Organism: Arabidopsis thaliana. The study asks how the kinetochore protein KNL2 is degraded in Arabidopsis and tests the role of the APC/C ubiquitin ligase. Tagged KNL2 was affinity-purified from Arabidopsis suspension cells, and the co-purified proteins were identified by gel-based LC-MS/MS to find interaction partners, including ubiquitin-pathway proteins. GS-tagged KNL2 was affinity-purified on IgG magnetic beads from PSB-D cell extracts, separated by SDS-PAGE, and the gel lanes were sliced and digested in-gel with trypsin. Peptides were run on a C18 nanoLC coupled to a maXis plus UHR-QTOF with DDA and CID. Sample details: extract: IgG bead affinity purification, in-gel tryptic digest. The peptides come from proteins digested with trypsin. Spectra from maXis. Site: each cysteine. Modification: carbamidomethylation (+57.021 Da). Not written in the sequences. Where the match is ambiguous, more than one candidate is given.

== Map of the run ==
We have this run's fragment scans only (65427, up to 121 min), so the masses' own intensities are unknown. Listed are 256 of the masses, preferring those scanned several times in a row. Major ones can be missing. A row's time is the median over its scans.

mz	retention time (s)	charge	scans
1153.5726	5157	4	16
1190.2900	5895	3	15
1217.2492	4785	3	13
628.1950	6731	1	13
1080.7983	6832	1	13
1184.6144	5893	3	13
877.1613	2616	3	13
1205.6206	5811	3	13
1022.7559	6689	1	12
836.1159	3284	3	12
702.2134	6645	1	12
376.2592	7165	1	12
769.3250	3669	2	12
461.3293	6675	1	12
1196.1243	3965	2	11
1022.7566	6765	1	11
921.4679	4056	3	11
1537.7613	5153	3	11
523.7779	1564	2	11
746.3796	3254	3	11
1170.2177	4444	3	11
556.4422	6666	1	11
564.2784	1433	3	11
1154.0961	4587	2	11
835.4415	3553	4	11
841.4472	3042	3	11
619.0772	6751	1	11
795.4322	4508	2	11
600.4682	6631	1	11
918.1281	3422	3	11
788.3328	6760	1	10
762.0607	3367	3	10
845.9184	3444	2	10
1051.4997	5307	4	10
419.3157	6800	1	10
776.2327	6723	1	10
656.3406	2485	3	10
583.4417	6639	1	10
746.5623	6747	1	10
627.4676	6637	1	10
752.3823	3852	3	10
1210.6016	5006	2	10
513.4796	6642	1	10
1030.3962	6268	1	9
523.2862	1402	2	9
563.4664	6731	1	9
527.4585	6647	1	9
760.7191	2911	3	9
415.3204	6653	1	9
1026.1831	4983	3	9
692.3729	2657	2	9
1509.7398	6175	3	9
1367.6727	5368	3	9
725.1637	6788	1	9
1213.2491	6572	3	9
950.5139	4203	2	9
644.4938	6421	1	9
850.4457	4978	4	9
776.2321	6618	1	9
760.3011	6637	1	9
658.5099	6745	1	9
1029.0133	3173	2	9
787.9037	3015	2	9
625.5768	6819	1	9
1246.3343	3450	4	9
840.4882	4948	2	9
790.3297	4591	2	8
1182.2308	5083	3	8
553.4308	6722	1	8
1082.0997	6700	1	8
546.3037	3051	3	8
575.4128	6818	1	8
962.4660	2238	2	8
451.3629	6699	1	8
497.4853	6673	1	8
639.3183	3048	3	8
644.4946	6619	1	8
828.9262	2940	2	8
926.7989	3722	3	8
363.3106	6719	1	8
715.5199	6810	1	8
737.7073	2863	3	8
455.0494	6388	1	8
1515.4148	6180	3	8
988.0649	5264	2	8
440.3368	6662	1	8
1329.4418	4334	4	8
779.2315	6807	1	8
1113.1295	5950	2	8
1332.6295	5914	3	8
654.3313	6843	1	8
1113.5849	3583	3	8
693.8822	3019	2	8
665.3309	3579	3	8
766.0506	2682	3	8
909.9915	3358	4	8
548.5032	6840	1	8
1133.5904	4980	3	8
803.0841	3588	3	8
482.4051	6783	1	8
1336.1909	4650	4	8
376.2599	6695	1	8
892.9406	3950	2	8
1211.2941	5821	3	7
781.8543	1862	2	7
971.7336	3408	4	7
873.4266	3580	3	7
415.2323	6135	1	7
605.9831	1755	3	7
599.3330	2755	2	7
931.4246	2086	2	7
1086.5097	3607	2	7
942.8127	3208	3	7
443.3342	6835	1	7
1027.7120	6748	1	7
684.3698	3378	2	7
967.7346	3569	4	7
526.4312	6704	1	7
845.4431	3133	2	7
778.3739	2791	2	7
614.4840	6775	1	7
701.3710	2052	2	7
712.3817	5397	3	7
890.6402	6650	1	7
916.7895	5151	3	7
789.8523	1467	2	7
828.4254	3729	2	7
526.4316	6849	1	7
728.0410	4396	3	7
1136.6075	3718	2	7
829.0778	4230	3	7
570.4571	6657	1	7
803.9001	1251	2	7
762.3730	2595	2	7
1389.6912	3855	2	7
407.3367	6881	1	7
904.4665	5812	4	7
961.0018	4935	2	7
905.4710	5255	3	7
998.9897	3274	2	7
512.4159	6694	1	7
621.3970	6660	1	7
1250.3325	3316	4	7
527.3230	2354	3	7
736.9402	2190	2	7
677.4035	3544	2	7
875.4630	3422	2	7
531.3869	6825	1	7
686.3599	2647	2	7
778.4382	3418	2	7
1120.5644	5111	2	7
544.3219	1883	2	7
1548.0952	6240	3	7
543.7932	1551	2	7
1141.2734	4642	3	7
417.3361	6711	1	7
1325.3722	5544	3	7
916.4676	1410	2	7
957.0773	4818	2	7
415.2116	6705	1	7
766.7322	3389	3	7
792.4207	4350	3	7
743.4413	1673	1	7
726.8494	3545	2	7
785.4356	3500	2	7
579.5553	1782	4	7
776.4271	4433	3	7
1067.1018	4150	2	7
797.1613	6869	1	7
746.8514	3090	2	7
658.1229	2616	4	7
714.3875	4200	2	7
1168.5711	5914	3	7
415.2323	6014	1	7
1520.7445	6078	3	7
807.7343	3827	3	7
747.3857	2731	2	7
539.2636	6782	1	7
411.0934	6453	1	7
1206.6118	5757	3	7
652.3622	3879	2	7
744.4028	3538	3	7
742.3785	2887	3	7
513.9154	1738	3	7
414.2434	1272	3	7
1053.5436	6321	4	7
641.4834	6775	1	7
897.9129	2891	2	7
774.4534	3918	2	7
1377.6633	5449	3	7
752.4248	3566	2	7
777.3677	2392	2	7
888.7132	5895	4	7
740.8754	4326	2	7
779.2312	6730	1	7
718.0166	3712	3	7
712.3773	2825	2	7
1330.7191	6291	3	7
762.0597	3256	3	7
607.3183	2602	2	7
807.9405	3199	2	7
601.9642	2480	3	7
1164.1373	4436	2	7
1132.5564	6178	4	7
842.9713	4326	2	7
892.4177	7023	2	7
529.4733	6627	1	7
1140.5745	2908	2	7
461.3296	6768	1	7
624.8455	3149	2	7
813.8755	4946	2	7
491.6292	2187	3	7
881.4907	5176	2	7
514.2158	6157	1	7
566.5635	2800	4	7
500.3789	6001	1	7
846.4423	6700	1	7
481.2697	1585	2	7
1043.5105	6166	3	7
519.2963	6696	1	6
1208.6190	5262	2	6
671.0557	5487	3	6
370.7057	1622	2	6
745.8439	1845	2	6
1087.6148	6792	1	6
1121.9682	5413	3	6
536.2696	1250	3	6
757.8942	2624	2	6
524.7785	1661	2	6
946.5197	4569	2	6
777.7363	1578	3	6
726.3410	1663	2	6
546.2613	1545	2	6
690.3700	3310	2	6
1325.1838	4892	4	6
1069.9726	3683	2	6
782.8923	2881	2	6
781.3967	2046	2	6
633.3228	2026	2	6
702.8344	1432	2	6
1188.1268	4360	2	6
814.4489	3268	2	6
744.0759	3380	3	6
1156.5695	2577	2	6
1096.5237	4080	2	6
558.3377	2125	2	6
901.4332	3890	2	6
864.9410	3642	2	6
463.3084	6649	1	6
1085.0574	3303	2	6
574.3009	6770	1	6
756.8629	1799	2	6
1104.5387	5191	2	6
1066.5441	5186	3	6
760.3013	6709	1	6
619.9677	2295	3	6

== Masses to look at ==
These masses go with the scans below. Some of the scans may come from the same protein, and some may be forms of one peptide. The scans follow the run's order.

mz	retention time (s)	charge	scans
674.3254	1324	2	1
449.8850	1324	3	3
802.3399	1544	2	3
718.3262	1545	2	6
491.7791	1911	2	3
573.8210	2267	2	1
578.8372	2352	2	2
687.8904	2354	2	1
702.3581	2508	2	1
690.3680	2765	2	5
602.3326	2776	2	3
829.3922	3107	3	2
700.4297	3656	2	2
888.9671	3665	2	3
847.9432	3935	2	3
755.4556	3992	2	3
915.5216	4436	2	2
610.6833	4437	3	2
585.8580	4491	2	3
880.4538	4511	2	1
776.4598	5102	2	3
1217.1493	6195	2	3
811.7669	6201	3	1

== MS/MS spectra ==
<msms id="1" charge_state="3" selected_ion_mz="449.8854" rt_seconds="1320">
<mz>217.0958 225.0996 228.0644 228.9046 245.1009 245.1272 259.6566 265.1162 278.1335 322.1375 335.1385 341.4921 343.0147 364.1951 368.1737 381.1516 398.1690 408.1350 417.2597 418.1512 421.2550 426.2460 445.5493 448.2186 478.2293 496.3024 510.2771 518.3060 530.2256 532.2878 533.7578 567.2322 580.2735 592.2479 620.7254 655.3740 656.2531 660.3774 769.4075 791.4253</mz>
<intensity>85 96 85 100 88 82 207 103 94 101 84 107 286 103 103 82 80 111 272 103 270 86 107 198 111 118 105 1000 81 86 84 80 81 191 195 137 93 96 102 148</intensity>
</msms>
What each peak is:
421.2550	y3 +FVR
518.3060	y4 +P
259.6566	y4 2+
769.4075	y6 +NH
381.1516	int. ENH
Candidate: FNSTENHPFVR, very likely, 90%
Source protein: Protein RST1 (RST1, Q7XZF5)

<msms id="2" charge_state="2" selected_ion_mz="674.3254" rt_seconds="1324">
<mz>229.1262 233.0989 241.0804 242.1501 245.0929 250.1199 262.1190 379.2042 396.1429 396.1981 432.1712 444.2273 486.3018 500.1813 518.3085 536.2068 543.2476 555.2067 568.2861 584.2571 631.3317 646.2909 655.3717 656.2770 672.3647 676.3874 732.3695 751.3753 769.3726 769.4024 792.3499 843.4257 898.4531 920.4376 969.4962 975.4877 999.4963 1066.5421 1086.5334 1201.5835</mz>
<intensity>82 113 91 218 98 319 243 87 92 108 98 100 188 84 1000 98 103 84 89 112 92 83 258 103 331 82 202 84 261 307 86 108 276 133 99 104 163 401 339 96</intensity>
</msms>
What each peak is:
518.3085	y4
655.3717	y5 +H
769.4024	y6 +N
898.4531	y7 +E
999.4963	y8 +T
1086.5334	y9 +S
262.1190	b2 +FN
245.0929	b2-NH3
432.1712	int. NSTE
Candidate: FNSTENHPFVR, near certain, 99%
Source protein: Protein RST1 (RST1, Q7XZF5)

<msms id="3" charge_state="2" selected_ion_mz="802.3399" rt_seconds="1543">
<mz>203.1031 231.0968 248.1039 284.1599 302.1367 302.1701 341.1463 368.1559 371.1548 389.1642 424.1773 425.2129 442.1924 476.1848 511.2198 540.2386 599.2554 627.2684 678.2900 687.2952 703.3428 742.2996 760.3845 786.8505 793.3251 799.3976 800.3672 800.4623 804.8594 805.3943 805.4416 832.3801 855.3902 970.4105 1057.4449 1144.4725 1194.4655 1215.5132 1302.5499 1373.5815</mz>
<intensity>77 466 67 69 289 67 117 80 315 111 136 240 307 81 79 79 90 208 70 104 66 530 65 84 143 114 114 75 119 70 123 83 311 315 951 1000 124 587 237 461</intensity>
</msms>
What each peak is:
425.2129	y3 +SYR
540.2386	y4 +D
627.2684	y5 +S
742.2996	y6 +D
855.3902	y7 +I
970.4105	y8 +D
1057.4449	y9 +S
1144.4725	y10 +S
1215.5132	y11 +A
1302.5499	y12 +S
1373.5815	y13 +A
687.2952	y13 2+
231.0968	b2 +TE
302.1367	b3 +A
389.1642	b4 +S
599.2554	y11-H2O 2+
678.2900	y13-H2O 2+
371.1548	b4-H2O
442.1924	b5-H2O
203.1031	a2
793.3251	precursor-H2O 2+
Candidate: TEASASSDIDSDSYR, near certain, 99%
Source protein: Protein RST1 (RST1, Q7XZF5)

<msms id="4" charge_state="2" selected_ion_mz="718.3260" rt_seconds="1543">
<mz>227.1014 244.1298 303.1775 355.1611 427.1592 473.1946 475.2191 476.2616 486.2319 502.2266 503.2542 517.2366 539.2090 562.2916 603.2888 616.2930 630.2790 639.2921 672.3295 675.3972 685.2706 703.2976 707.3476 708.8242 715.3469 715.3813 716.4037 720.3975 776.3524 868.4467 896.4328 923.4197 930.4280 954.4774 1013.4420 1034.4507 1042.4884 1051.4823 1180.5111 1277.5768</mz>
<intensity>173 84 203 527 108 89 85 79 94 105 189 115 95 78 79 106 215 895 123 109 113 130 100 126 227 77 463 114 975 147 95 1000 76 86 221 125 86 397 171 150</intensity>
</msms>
What each peak is:
303.1775	y3 +AGR
503.2542	y5 +AE
776.3524	y8 +GSE
923.4197	y9 +F
1051.4823	y10 +Q
1180.5111	y11 +E
1277.5768	y12 +P
639.2921	y12 2+
486.2319	y5-NH3
1034.4507	y10-NH3
517.2366	y10-H2O 2+
630.2790	y12-H2O 2+
227.1014	int. PE
355.1611	int. PEQ
502.2266	int. PEQF
Candidate: SAPEQFGSEAEAGR, near certain, 99%
Source protein: Protein RST1 (RST1, Q7XZF5)

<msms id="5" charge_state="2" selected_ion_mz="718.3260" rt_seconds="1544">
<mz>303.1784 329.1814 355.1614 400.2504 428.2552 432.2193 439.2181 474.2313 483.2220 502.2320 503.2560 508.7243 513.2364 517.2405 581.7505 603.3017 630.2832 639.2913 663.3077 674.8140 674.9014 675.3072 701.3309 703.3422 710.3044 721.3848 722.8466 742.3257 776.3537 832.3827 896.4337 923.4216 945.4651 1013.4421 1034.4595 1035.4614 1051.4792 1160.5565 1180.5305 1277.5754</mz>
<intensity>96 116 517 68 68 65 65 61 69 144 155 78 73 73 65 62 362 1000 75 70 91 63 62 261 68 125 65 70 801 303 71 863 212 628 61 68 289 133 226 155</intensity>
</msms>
The same precursor as scan 4 and at about the same time. The peaks in common include that scan's y3, y5, y8, y9, y10, y11, y12 and y12 2+.
What each peak is:
303.1784	y3 +AGR
432.2193	y4 +E
503.2560	y5 +A
776.3537	y8 +GSE
923.4216	y9 +F
1051.4792	y10 +Q
1180.5305	y11 +E
1277.5754	y12 +P
639.2913	y12 2+
674.8140	y13 2+ +A
513.2364	b5
1034.4595	y10-NH3
517.2405	y10-H2O 2+
630.2832	y12-H2O 2+
355.1614	int. PEQ
502.2320	int. PEQF
1035.4614	y10-NH3 isotope
Candidate: SAPEQFGSEAEAGR, near certain, 99%
Source protein: Protein RST1 (RST1, Q7XZF5)

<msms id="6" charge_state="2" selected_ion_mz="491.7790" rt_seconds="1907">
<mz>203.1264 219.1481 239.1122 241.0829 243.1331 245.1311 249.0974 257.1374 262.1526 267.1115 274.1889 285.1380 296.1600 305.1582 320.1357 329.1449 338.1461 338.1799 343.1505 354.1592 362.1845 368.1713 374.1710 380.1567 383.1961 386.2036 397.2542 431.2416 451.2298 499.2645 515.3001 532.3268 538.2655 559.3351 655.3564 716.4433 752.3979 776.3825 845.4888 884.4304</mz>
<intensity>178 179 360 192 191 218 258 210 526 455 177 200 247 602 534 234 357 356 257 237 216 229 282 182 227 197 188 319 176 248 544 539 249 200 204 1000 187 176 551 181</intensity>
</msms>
What each peak is:
532.3268	y4
716.4433	y6 +AL
845.4888	y7 +E
267.1115	b2 +HE
338.1461	b3 +A
451.2298	b4 +L
305.1582	y2-NH3
515.3001	y4-NH3
249.0974	b2-H2O
320.1357	b3-H2O
239.1122	a2
Candidate: HEALPIFR, very likely, 95%
Source protein: Protein RST1 (RST1, Q7XZF5)

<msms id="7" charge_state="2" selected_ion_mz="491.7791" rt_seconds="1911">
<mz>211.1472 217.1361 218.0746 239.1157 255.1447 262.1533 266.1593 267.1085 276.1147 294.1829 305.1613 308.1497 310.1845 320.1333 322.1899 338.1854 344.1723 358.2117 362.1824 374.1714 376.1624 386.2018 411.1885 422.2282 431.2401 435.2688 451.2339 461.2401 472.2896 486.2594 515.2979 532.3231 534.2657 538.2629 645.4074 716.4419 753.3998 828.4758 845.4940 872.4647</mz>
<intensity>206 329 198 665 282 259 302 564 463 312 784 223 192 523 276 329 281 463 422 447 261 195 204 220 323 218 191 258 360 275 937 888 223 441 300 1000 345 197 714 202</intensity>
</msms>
Same precursor as scan 6 and at about the same time. The peaks in common include that scan's b2, b4, y4, y6 and y7.
What each peak is:
322.1899	y2 +FR
435.2688	y3 +I
532.3231	y4 +P
645.4074	y5 +L
716.4419	y6 +A
845.4940	y7 +E
267.1085	b2 +HE
451.2339	b4 +AL
305.1613	y2-NH3
515.2979	y4-NH3
828.4758	y7-NH3
320.1333	b3-H2O
239.1157	a2
358.2117	int. PIF
Candidate: HEALPIFR, near certain, 99%
Source protein: Protein RST1 (RST1, Q7XZF5)

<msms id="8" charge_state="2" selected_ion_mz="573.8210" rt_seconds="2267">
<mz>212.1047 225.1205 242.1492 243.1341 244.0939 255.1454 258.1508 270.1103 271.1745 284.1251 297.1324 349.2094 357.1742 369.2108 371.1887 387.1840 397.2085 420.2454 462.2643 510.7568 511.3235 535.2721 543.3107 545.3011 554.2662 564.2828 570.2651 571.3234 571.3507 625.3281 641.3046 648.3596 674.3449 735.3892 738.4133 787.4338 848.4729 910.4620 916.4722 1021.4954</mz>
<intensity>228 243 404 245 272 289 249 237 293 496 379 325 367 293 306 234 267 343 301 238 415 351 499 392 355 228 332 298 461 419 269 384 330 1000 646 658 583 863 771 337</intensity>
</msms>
What each peak is:
349.2094	y3 +TTK
420.2454	y4 +A
535.2721	y5 +D
648.3596	y6 +I
735.3892	y7 +S
848.4729	y8 +L
271.1745	a3
Candidate: ANILSIDATTK, near certain, 99%
Source protein: Protein RST1 (RST1, Q7XZF5)

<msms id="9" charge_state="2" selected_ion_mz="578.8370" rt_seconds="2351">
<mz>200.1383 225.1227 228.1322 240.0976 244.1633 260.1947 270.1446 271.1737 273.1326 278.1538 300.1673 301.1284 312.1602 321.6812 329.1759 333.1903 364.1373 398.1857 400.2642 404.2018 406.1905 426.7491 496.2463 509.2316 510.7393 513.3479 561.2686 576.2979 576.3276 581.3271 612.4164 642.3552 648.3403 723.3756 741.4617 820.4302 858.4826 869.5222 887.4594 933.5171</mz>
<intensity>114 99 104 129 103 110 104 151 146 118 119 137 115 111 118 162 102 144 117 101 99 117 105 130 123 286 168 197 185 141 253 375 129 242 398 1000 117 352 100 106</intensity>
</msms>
What each peak is:
244.1633	y2 +PK
400.2642	y3 +R
513.3479	y4 +L
612.4164	y5 +V
741.4617	y6 +E
869.5222	y7 +Q
426.7491	y7-NH3 2+
270.1446	b3-H2O
Candidate: SSLQEVLRPK, near certain, 99%
Source protein: a variant or close relative of Protein RST1 (RST1, Q7XZF5)

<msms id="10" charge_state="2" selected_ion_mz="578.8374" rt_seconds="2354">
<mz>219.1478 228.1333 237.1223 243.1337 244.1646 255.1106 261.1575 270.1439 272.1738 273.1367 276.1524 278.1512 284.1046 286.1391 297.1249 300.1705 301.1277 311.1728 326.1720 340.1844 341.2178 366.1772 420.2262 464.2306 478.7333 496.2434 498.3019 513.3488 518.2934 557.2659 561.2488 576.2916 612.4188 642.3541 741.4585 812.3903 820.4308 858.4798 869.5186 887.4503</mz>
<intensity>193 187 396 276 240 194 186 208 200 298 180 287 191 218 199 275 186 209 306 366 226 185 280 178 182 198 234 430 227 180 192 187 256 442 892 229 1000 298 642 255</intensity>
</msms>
Same precursor as scan 9 and at about the same time. Shared peaks include scan 9's y2, y4, y5, y6 and y7.
What each peak is:
244.1646	y2 +PK
513.3488	y4 +LR
612.4188	y5 +V
741.4585	y6 +E
869.5186	y7 +Q
270.1439	b3-H2O
498.3019	int. EVLR
Candidate: SSLQEVLRPK, near certain, 99%
Source protein: a variant or close relative of Protein RST1 (RST1, Q7XZF5)

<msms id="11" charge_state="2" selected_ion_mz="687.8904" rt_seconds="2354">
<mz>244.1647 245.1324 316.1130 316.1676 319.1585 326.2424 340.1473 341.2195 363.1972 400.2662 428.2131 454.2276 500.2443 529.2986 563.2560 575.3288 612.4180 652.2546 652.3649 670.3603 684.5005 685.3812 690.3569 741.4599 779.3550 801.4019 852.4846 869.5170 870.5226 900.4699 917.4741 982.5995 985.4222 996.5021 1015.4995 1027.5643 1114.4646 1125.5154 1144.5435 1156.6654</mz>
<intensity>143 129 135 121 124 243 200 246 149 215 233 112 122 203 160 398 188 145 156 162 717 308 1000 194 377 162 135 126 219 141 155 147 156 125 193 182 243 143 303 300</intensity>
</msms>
Relative to scan 10, the neutral mass is about 218.11 Da heavier. Recurring here: that scan's y2, y5, y6 and y7.
What each peak is:
244.1647	y2 +PK
400.2662	y3 +R
612.4180	y5 +VL
741.4599	y6 +E
869.5170	y7 +Q
982.5995	y8 +L
1156.6654	y10 +SS
652.3649	y11 2+ +F
852.4846	y7-NH3
Candidate: AFSSLQEVLRPK, near certain, 99%
Source protein: a variant or close relative of Protein RST1 (RST1, Q7XZF5)

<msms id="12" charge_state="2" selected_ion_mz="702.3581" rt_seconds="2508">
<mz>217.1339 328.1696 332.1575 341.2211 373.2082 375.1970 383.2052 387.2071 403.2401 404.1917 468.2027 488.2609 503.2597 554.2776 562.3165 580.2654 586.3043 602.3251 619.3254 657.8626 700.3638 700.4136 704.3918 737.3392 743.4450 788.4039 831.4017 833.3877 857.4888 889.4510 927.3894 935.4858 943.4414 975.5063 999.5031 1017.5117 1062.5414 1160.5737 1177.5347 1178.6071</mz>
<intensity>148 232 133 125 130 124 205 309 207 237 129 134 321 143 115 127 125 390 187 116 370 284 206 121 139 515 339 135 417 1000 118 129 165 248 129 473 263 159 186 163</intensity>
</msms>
What each peak is:
404.1917	y3 +NDR
503.2597	y4 +V
602.3251	y5 +V
788.4039	y6 +W
889.4510	y7 +T
1017.5117	y8 +Q
1177.5347	y9 +C
387.2071	b3 +LLC
999.5031	y8-H2O
580.2654	y9-H2O 2+
Candidate: LLCQTWVVNDR, near certain, 99%
Source protein: Protein RST1 (RST1, Q7XZF5)

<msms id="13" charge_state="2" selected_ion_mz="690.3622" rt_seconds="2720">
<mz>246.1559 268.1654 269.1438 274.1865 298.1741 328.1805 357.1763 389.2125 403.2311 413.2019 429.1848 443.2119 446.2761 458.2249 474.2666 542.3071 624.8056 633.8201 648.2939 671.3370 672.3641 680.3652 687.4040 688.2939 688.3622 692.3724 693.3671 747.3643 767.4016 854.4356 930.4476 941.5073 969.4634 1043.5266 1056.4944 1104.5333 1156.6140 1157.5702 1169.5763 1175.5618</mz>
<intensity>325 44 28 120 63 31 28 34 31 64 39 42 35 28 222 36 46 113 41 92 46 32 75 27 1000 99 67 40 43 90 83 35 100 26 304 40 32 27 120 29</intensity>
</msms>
What each peak is:
246.1559	y2 +AR
680.3652	y6
767.4016	y7 +S
854.4356	y8 +S
969.4634	y9 +D
1056.4944	y10 +S
1169.5763	y11 +L
633.8201	y12 2+ +P
298.1741	int. PLS
413.2019	int. PLSD
Candidate: IPLSDSSSSLFAR, near certain, 99%
Source protein: Protein RST1 (RST1, Q7XZF5)

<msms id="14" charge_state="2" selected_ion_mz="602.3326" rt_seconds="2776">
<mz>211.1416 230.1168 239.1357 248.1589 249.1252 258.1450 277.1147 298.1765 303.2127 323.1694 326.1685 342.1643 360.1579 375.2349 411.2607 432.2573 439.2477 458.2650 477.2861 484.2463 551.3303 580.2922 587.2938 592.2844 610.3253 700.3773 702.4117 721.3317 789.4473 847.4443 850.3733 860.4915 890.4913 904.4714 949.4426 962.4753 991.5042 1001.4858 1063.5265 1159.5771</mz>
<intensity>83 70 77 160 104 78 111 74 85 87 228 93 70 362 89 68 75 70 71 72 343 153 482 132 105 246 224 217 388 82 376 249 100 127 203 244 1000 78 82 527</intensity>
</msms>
What each peak is:
375.2349	y3 +LSR
702.4117	y6 +VLD
789.4473	y7 +S
904.4714	y8 +D
991.5042	y9 +S
Candidate: LVSDSVLDLSR, near certain, 99%
Source protein: Protein RST1 (RST1, Q7XZF5)

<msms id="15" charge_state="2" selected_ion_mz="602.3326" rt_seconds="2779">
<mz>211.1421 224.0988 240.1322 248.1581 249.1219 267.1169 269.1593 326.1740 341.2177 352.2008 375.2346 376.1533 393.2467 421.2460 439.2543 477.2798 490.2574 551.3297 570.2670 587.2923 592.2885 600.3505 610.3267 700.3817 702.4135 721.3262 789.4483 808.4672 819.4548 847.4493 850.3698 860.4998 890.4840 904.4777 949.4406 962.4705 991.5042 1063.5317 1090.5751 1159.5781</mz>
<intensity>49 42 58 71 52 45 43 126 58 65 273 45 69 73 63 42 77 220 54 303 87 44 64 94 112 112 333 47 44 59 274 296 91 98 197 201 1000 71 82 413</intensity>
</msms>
Same precursor as scan 14 and at about the same time. The peaks in common include that scan's y3, y6, y7, y8 and y9.
What each peak is:
375.2346	y3 +LSR
490.2574	y4 +D
702.4135	y6 +VL
789.4483	y7 +S
904.4777	y8 +D
991.5042	y9 +S
1090.5751	y10 +V
Candidate: LVSDSVLDLSR, near certain, 99%
Source protein: Protein RST1 (RST1, Q7XZF5)

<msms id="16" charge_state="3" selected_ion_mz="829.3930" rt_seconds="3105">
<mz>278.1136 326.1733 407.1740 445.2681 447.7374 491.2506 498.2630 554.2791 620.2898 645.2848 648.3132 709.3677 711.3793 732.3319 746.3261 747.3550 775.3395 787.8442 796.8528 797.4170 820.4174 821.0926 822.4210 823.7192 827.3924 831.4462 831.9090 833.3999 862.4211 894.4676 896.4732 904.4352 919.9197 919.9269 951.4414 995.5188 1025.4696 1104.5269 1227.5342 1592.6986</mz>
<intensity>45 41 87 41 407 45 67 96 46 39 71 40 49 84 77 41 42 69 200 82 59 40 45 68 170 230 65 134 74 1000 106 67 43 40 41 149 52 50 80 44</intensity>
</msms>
What each peak is:
797.4170	y7
894.4676	y8 +P
447.7374	y8 2+
995.5188	y9 +T
498.2630	y9 2+
919.9269	y15 2+
1104.5269	y18 2+ +QQL
407.1740	b3 +FMQ
648.3132	b5 +QL
746.3261	b11 2+
1592.6986	b12 +T
796.8528	b12 2+
787.8442	b12-H2O 2+
823.7192	precursor-NH3 3+
Candidate: FMQQLWHQNDYTPSTSSFLR, very likely, 90%
Source protein: Protein RST1 (RST1, Q7XZF5)

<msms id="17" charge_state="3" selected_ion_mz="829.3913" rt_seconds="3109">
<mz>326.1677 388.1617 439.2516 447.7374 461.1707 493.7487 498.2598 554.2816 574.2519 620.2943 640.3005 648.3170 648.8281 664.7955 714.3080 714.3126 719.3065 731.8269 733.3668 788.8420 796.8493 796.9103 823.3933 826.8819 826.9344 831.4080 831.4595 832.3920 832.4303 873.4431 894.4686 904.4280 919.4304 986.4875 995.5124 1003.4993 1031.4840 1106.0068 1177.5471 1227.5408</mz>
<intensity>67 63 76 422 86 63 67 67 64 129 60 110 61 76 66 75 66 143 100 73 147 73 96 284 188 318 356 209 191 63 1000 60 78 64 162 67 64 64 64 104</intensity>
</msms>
The same precursor as scan 16 and at about the same time. Shared peaks include that scan's b5, b12 2+, y8, y8 2+, y9 and y9 2+.
What each peak is:
894.4686	y8
447.7374	y8 2+
995.5124	y9 +T
498.2598	y9 2+
826.8819	y14 2+
648.3170	b5
664.7955	b10 2+
796.8493	b12 2+ +YT
1031.4840	y17-H2O 2+
823.3933	precursor-H2O 3+
388.1617	int. MQQ
Candidate: FMQQLWHQNDYTPSTSSFLR, very likely, 90%
Source protein: Protein RST1 (RST1, Q7XZF5)

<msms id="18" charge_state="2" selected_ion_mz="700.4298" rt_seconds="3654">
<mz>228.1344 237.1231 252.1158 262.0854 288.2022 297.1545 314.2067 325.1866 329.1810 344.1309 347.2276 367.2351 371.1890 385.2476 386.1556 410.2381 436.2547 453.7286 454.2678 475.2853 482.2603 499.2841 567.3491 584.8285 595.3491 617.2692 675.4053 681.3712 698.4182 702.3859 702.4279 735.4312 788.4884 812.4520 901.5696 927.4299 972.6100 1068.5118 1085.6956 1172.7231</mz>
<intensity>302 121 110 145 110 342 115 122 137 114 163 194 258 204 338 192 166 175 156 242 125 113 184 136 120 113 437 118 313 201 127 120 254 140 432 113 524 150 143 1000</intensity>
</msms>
What each peak is:
347.2276	y3 +SLK
475.2853	y4 +Q
675.4053	y6 +SL
788.4884	y7 +I
901.5696	y8 +L
972.6100	y9 +A
1085.6956	y10 +L
1172.7231	y11 +S
228.1344	b2 +NI
499.2841	b5 +SLA
297.1545	b3-H2O
410.2381	b4-H2O
482.2603	b5-NH3
595.3491	b6-NH3
314.2067	int. ISL
329.1810	int. SLQ
385.2476	int. ISLA
Candidate: NISLALISLQSLK, near certain, 99%
Source protein: Protein RST1 (RST1, Q7XZF5)

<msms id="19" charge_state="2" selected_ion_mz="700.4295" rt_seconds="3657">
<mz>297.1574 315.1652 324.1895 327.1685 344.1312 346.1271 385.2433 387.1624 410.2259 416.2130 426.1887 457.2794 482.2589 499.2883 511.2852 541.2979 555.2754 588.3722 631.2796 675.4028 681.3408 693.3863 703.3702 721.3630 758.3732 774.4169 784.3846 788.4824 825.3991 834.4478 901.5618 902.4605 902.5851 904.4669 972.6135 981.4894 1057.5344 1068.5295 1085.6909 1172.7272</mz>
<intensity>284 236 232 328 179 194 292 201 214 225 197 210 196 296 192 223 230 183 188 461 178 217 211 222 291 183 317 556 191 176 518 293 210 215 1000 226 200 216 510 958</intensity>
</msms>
The same precursor as scan 18 and at about the same time. Recurring here: scan 18's b5, y6, y7, y8, y9, y10 and y11.
What each peak is:
588.3722	y5
675.4028	y6 +S
788.4824	y7 +I
901.5618	y8 +L
972.6135	y9 +A
1085.6909	y10 +L
1172.7272	y11 +S
315.1652	b3 +NIS
499.2883	b5 +LA
457.2794	y4-H2O
297.1574	b3-H2O
482.2589	b5-NH3
385.2433	int. ISLA
416.2130	int. SLQS
Candidate: NISLALISLQSLK, near certain, 99%
Source protein: Protein RST1 (RST1, Q7XZF5)

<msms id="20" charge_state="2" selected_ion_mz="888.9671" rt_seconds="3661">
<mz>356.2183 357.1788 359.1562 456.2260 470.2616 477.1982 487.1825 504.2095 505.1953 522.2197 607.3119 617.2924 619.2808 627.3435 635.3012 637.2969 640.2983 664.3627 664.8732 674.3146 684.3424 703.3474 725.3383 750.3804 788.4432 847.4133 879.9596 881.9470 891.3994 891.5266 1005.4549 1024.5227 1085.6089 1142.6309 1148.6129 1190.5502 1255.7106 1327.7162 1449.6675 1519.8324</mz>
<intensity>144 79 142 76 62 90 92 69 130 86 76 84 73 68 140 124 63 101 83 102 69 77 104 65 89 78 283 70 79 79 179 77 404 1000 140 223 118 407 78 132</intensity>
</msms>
What each peak is:
788.4432	y6
1085.6089	y9 +PVT
1142.6309	y10 +G
1255.7106	y11 +L
1519.8324	y13 +TY
359.1562	b3 +QET
522.2197	b4 +Y
635.3012	b5 +L
504.2095	b4-H2O
505.1953	b4-NH3
617.2924	b5-H2O
674.3146	b6-H2O
607.3119	a5
879.9596	precursor-H2O 2+
Candidate: QETYLGPVTWNSLLR, very likely, 90%
Source protein: Protein RST1 (RST1, Q7XZF5)

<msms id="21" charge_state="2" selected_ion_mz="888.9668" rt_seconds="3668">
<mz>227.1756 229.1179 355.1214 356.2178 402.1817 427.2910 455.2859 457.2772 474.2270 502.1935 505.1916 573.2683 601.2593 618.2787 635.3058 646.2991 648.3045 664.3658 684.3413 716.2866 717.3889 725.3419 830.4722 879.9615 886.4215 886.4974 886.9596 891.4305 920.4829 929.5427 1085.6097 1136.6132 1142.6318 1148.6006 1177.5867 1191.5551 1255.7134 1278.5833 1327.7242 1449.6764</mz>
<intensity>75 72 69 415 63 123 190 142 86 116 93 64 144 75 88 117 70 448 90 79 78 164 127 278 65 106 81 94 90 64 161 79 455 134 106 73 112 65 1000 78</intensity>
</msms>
Same precursor as scan 20 and at about the same time. Recurring here: scan 20's b5, y9, y10 and y11.
What each peak is:
1085.6097	y9
1142.6318	y10 +G
1255.7134	y11 +L
635.3058	b5
505.1916	b4-NH3
618.2787	b5-NH3
879.9615	precursor-H2O 2+
Candidate: QETYLGPVTWNSLLR, toss-up, 60%
Source protein: Protein RST1 (RST1, Q7XZF5), if the peptide is right

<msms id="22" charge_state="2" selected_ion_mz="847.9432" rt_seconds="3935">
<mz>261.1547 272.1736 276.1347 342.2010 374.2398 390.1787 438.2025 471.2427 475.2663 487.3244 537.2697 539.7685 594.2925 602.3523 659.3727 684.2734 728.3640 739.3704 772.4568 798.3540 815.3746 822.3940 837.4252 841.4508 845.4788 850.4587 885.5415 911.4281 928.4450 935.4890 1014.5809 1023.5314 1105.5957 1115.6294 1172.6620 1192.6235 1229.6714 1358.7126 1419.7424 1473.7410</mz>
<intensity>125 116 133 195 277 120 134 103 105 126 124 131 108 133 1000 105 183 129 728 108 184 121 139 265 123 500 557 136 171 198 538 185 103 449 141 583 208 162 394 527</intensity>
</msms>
What each peak is:
594.2925	y5
822.3940	y7 +EV
935.4890	y8 +L
1105.5957	y10 +GL
1192.6235	y11 +S
1419.7424	y13 +NI
276.1347	b2 +FQ
390.1787	b3 +N
Candidate: FQNISGLLEVLCSSK, near certain, 99%
Source protein: Protein RST1 (RST1, Q7XZF5)

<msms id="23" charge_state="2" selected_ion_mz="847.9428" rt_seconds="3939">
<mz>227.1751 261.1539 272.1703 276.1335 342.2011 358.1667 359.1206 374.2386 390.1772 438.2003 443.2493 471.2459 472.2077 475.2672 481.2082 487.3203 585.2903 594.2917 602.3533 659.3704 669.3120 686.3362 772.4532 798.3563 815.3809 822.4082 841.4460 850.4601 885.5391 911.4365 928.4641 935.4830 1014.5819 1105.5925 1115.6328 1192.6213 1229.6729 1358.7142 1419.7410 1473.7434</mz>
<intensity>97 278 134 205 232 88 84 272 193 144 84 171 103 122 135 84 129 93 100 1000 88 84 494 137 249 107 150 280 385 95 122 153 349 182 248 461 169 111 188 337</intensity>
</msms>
Same precursor as scan 22 and at about the same time. The peaks in common include scan 22's b2, b3, y5, y7, y8, y10, y11 and y13.
What each peak is:
481.2082	y4
594.2917	y5 +L
822.4082	y7 +EV
935.4830	y8 +L
1105.5925	y10 +GL
1192.6213	y11 +S
1419.7410	y13 +NI
276.1335	b2 +FQ
390.1772	b3 +N
342.2011	int. LEV
Candidate: FQNISGLLEVLCSSK, near certain, 99%
Source protein: Protein RST1 (RST1, Q7XZF5)

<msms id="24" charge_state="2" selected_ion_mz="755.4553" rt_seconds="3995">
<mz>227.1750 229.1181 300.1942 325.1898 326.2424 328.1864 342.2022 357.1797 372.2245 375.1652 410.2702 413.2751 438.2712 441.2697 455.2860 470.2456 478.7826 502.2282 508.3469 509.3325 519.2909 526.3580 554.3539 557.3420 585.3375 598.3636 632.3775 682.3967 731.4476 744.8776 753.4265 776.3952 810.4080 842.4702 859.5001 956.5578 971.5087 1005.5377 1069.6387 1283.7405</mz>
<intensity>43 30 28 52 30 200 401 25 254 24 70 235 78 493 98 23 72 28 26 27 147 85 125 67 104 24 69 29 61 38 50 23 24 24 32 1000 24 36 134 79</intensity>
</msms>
What each peak is:
372.2245	y4
519.2909	y5 +F
632.3775	y6 +I
731.4476	y7 +V
859.5001	y8 +Q
956.5578	y9 +P
478.7826	y9 2+
1069.6387	y10 +I
1283.7405	y12 +DV
227.1750	b2 +LL
342.2022	b3 +D
441.2697	b4 +V
554.3539	b5 +I
842.4702	y8-NH3
413.2751	a4
526.3580	a5
229.1181	int. LD
325.1898	int. PQV
328.1864	int. LDV
438.2712	int. VIPQ
585.3375	int. PQVIF
682.3967	int. PQVIFP
Candidate: LLDVIPQVIFPAGK, near certain, 99%
Source protein: Protein RST1 (RST1, Q7XZF5)

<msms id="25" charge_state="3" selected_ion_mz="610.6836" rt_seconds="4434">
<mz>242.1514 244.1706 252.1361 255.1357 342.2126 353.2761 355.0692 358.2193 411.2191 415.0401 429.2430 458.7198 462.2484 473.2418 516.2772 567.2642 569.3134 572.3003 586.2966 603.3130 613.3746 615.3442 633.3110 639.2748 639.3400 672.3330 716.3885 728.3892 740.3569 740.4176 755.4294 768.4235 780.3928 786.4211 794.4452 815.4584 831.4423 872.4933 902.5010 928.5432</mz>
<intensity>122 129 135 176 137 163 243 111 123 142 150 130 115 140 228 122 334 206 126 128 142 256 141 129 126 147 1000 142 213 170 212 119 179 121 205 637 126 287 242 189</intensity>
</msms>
What each peak is:
429.2430	y4
516.2772	y5 +S
615.3442	y6 +V
716.3885	y7 +T
815.4584	y8 +V
928.5432	y9 +L
755.4294	b7
902.5010	b8 +F
Candidate: VLSIVENFLVTVSNAPK, very likely, 90%
Source protein: Protein RST1 (RST1, Q7XZF5)

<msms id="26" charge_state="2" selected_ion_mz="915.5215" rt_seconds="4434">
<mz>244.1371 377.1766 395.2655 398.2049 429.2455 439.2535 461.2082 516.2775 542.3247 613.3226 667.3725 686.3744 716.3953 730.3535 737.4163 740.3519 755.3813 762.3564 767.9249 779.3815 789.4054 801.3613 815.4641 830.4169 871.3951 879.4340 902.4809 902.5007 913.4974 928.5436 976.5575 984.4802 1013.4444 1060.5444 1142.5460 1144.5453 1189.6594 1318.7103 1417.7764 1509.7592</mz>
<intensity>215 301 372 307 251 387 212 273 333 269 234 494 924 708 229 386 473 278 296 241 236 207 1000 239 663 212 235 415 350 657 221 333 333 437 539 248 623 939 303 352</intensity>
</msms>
Same neutral mass as scan 25, in a different charge state and at about the same time. Recurring here: that scan's b8, y4, y5, y7, y8 and y9.
What each peak is:
429.2455	y4
516.2775	y5 +S
716.3953	y7 +TV
815.4641	y8 +V
928.5436	y9 +L
1189.6594	y11 +NF
1318.7103	y12 +E
1417.7764	y13 +V
902.5007	b8
395.2655	b4-H2O
737.4163	b7-H2O
Candidate: VLSIVENFLVTVSNAPK, near certain, 99%
Source protein: Protein RST1 (RST1, Q7XZF5)

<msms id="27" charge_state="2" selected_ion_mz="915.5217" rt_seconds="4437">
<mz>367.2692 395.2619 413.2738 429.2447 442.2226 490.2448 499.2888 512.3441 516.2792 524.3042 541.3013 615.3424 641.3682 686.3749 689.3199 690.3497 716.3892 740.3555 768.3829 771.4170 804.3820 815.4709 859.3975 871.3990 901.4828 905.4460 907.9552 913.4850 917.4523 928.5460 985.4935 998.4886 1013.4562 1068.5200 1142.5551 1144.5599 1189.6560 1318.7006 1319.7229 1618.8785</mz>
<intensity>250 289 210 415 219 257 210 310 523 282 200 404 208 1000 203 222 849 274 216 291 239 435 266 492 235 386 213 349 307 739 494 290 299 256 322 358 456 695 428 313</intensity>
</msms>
Same neutral mass as scan 25, in a different charge state and at about the same time. Shared peaks include that scan's y4, y5, y6, y7, y8 and y9.
What each peak is:
429.2447	y4
516.2792	y5 +S
615.3424	y6 +V
716.3892	y7 +T
815.4709	y8 +V
928.5460	y9 +L
1189.6560	y11 +NF
1318.7006	y12 +E
413.2738	b4
512.3441	b5 +V
395.2619	b4-H2O
Candidate: VLSIVENFLVTVSNAPK, near certain, 99%
Source protein: Protein RST1 (RST1, Q7XZF5)

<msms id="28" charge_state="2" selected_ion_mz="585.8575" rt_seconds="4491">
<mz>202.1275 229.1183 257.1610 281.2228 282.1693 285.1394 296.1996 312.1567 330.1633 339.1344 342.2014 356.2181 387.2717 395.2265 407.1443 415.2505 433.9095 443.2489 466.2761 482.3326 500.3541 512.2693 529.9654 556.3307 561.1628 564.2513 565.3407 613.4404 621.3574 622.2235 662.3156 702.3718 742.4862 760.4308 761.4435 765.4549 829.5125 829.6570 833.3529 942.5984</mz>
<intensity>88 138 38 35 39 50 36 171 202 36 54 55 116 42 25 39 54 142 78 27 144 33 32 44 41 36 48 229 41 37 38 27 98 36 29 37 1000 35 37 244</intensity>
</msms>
What each peak is:
387.2717	y3 +IVR
500.3541	y4 +L
613.4404	y5 +L
742.4862	y6 +E
829.5125	y7 +S
942.5984	y8 +I
229.1183	b2 +DL
342.2014	b3 +I
257.1610	y2-NH3
312.1567	int. ISE-H2O
330.1633	int. ISE
356.2181	int. ELL
443.2489	int. LISE
Candidate: DLISELLIVR, near certain, 99%
Source protein: Protein RST1 (RST1, Q7XZF5)

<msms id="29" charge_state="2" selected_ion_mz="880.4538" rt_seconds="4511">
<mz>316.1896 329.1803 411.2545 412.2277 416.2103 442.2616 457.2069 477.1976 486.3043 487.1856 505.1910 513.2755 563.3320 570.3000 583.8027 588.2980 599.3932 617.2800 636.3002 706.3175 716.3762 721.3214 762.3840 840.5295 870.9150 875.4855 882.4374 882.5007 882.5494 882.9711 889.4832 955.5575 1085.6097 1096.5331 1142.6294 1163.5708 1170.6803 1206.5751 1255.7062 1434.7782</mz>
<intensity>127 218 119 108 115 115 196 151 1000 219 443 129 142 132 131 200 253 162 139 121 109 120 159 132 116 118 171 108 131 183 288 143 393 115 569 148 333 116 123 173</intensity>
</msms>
Compared with scan 20, the neutral mass is about 17.03 Da lighter. Shared peaks include that scan's y9, y10 and y11. Moved by the same mass: scan 20's b4 to 505.1910.
What each peak is:
889.4832	y7
1085.6097	y9 +PV
1142.6294	y10 +G
1255.7062	y11 +L
505.1910	b4
487.1856	b4-H2O
477.1976	a4
Candidate: [-17.0265]-QETYLGPVTWNSLLR, very likely, 90%
Source protein: Protein RST1 (RST1, Q7XZF5)

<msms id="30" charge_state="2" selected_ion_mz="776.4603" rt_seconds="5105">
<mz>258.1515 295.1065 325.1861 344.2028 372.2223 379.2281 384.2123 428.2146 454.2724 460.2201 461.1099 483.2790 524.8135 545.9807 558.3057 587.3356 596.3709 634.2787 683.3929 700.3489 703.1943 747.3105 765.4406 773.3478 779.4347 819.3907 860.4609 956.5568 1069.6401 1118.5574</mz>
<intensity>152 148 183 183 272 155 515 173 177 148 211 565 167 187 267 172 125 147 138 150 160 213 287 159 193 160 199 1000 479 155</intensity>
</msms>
What each peak is:
372.2223	y4
956.5568	y9
1069.6401	y10 +I
384.2123	b3 +[+42.0106]-LLD
483.2790	b4 +V
596.3709	b5 +I
325.1861	int. PQV
Candidate: [+42.0106]-LLDVIPQVIFPAGK, toss-up, 40%
Source protein: Protein RST1 (RST1, Q7XZF5), if the peptide is right

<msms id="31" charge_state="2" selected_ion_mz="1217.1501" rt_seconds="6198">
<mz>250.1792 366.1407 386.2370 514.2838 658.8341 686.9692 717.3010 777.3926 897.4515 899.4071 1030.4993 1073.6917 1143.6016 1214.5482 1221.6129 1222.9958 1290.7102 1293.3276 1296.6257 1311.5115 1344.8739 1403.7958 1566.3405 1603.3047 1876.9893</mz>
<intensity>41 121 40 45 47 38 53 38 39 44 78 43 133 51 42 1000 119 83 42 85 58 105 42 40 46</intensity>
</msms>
What each peak is:
1290.7102	y12
1403.7958	y13 +L
717.3010	b8
1030.4993	b11 +SLL
1143.6016	b12 +L
899.4071	b10-H2O
Candidate: DAAGSSVESLLLFPIIALMSSPSK, toss-up, 60%
Source protein: a variant or close relative of Protein RST1 (RST1, Q7XZF5), if the peptide is right

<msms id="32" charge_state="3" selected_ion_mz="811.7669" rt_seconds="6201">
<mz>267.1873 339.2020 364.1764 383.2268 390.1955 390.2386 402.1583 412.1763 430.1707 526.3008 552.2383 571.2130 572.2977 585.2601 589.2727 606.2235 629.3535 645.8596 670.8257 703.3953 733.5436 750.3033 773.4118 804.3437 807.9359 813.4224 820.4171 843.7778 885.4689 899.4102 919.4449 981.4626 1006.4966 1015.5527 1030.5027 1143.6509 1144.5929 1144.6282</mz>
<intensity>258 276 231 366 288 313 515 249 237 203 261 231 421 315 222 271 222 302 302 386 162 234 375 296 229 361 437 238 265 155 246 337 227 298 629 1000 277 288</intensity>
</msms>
What each peak is:
820.4171	y8
1143.6509	y11 +PII
645.8596	y12 2+ +F
402.1583	b5
804.3437	b9
1030.5027	b11 +LL
899.4102	b10-H2O
Candidate: DAAGSSVESLLLFPIIALMSSPSK, very likely, 90%
Source protein: a variant or close relative of Protein RST1 (RST1, Q7XZF5)

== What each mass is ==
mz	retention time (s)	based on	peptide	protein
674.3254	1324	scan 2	FNSTENHPFVR	RST1
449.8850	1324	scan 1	FNSTENHPFVR	RST1
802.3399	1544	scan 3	TEASASSDIDSDSYR	RST1
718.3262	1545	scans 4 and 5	SAPEQFGSEAEAGR	RST1
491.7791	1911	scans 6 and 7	HEALPIFR	RST1
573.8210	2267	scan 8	ANILSIDATTK	RST1
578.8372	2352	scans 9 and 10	SSLQEVLRPK	a variant or close relative of RST1
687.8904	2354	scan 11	AFSSLQEVLRPK	a variant or close relative of RST1
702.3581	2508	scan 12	LLCQTWVVNDR	RST1
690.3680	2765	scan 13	IPLSDSSSSLFAR	RST1
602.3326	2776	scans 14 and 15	LVSDSVLDLSR	RST1
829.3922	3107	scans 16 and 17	FMQQLWHQNDYTPSTSSFLR	RST1
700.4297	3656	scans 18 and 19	NISLALISLQSLK	RST1
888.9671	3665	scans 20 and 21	QETYLGPVTWNSLLR	RST1
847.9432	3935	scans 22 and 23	FQNISGLLEVLCSSK	RST1
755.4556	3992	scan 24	LLDVIPQVIFPAGK	RST1
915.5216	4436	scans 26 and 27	VLSIVENFLVTVSNAPK	RST1
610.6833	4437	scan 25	VLSIVENFLVTVSNAPK	RST1
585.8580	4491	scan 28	DLISELLIVR	RST1
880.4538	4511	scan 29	[-17.0265]-QETYLGPVTWNSLLR	RST1
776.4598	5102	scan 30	[+42.0106]-LLDVIPQVIFPAGK (only a guess)	RST1, if the peptide is right
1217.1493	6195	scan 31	DAAGSSVESLLLFPIIALMSSPSK (uncertain)	a variant or close relative of RST1, if the peptide is right
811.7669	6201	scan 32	DAAGSSVESLLLFPIIALMSSPSK	a variant or close relative of RST1

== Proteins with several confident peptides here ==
- Scans 1, 2, 3, 4, 5, 6, 7, 8, 9, 10, 11, 12, 13, 14, 15, 16, 17, 18, 19, 20, 22, 23, 24, 25, 26, 27, 28, 29 and 32: 18 peptides of Protein RST1 (RST1, Q7XZF5) or of its close relatives. Scans 21, 30 and 31 may belong here too.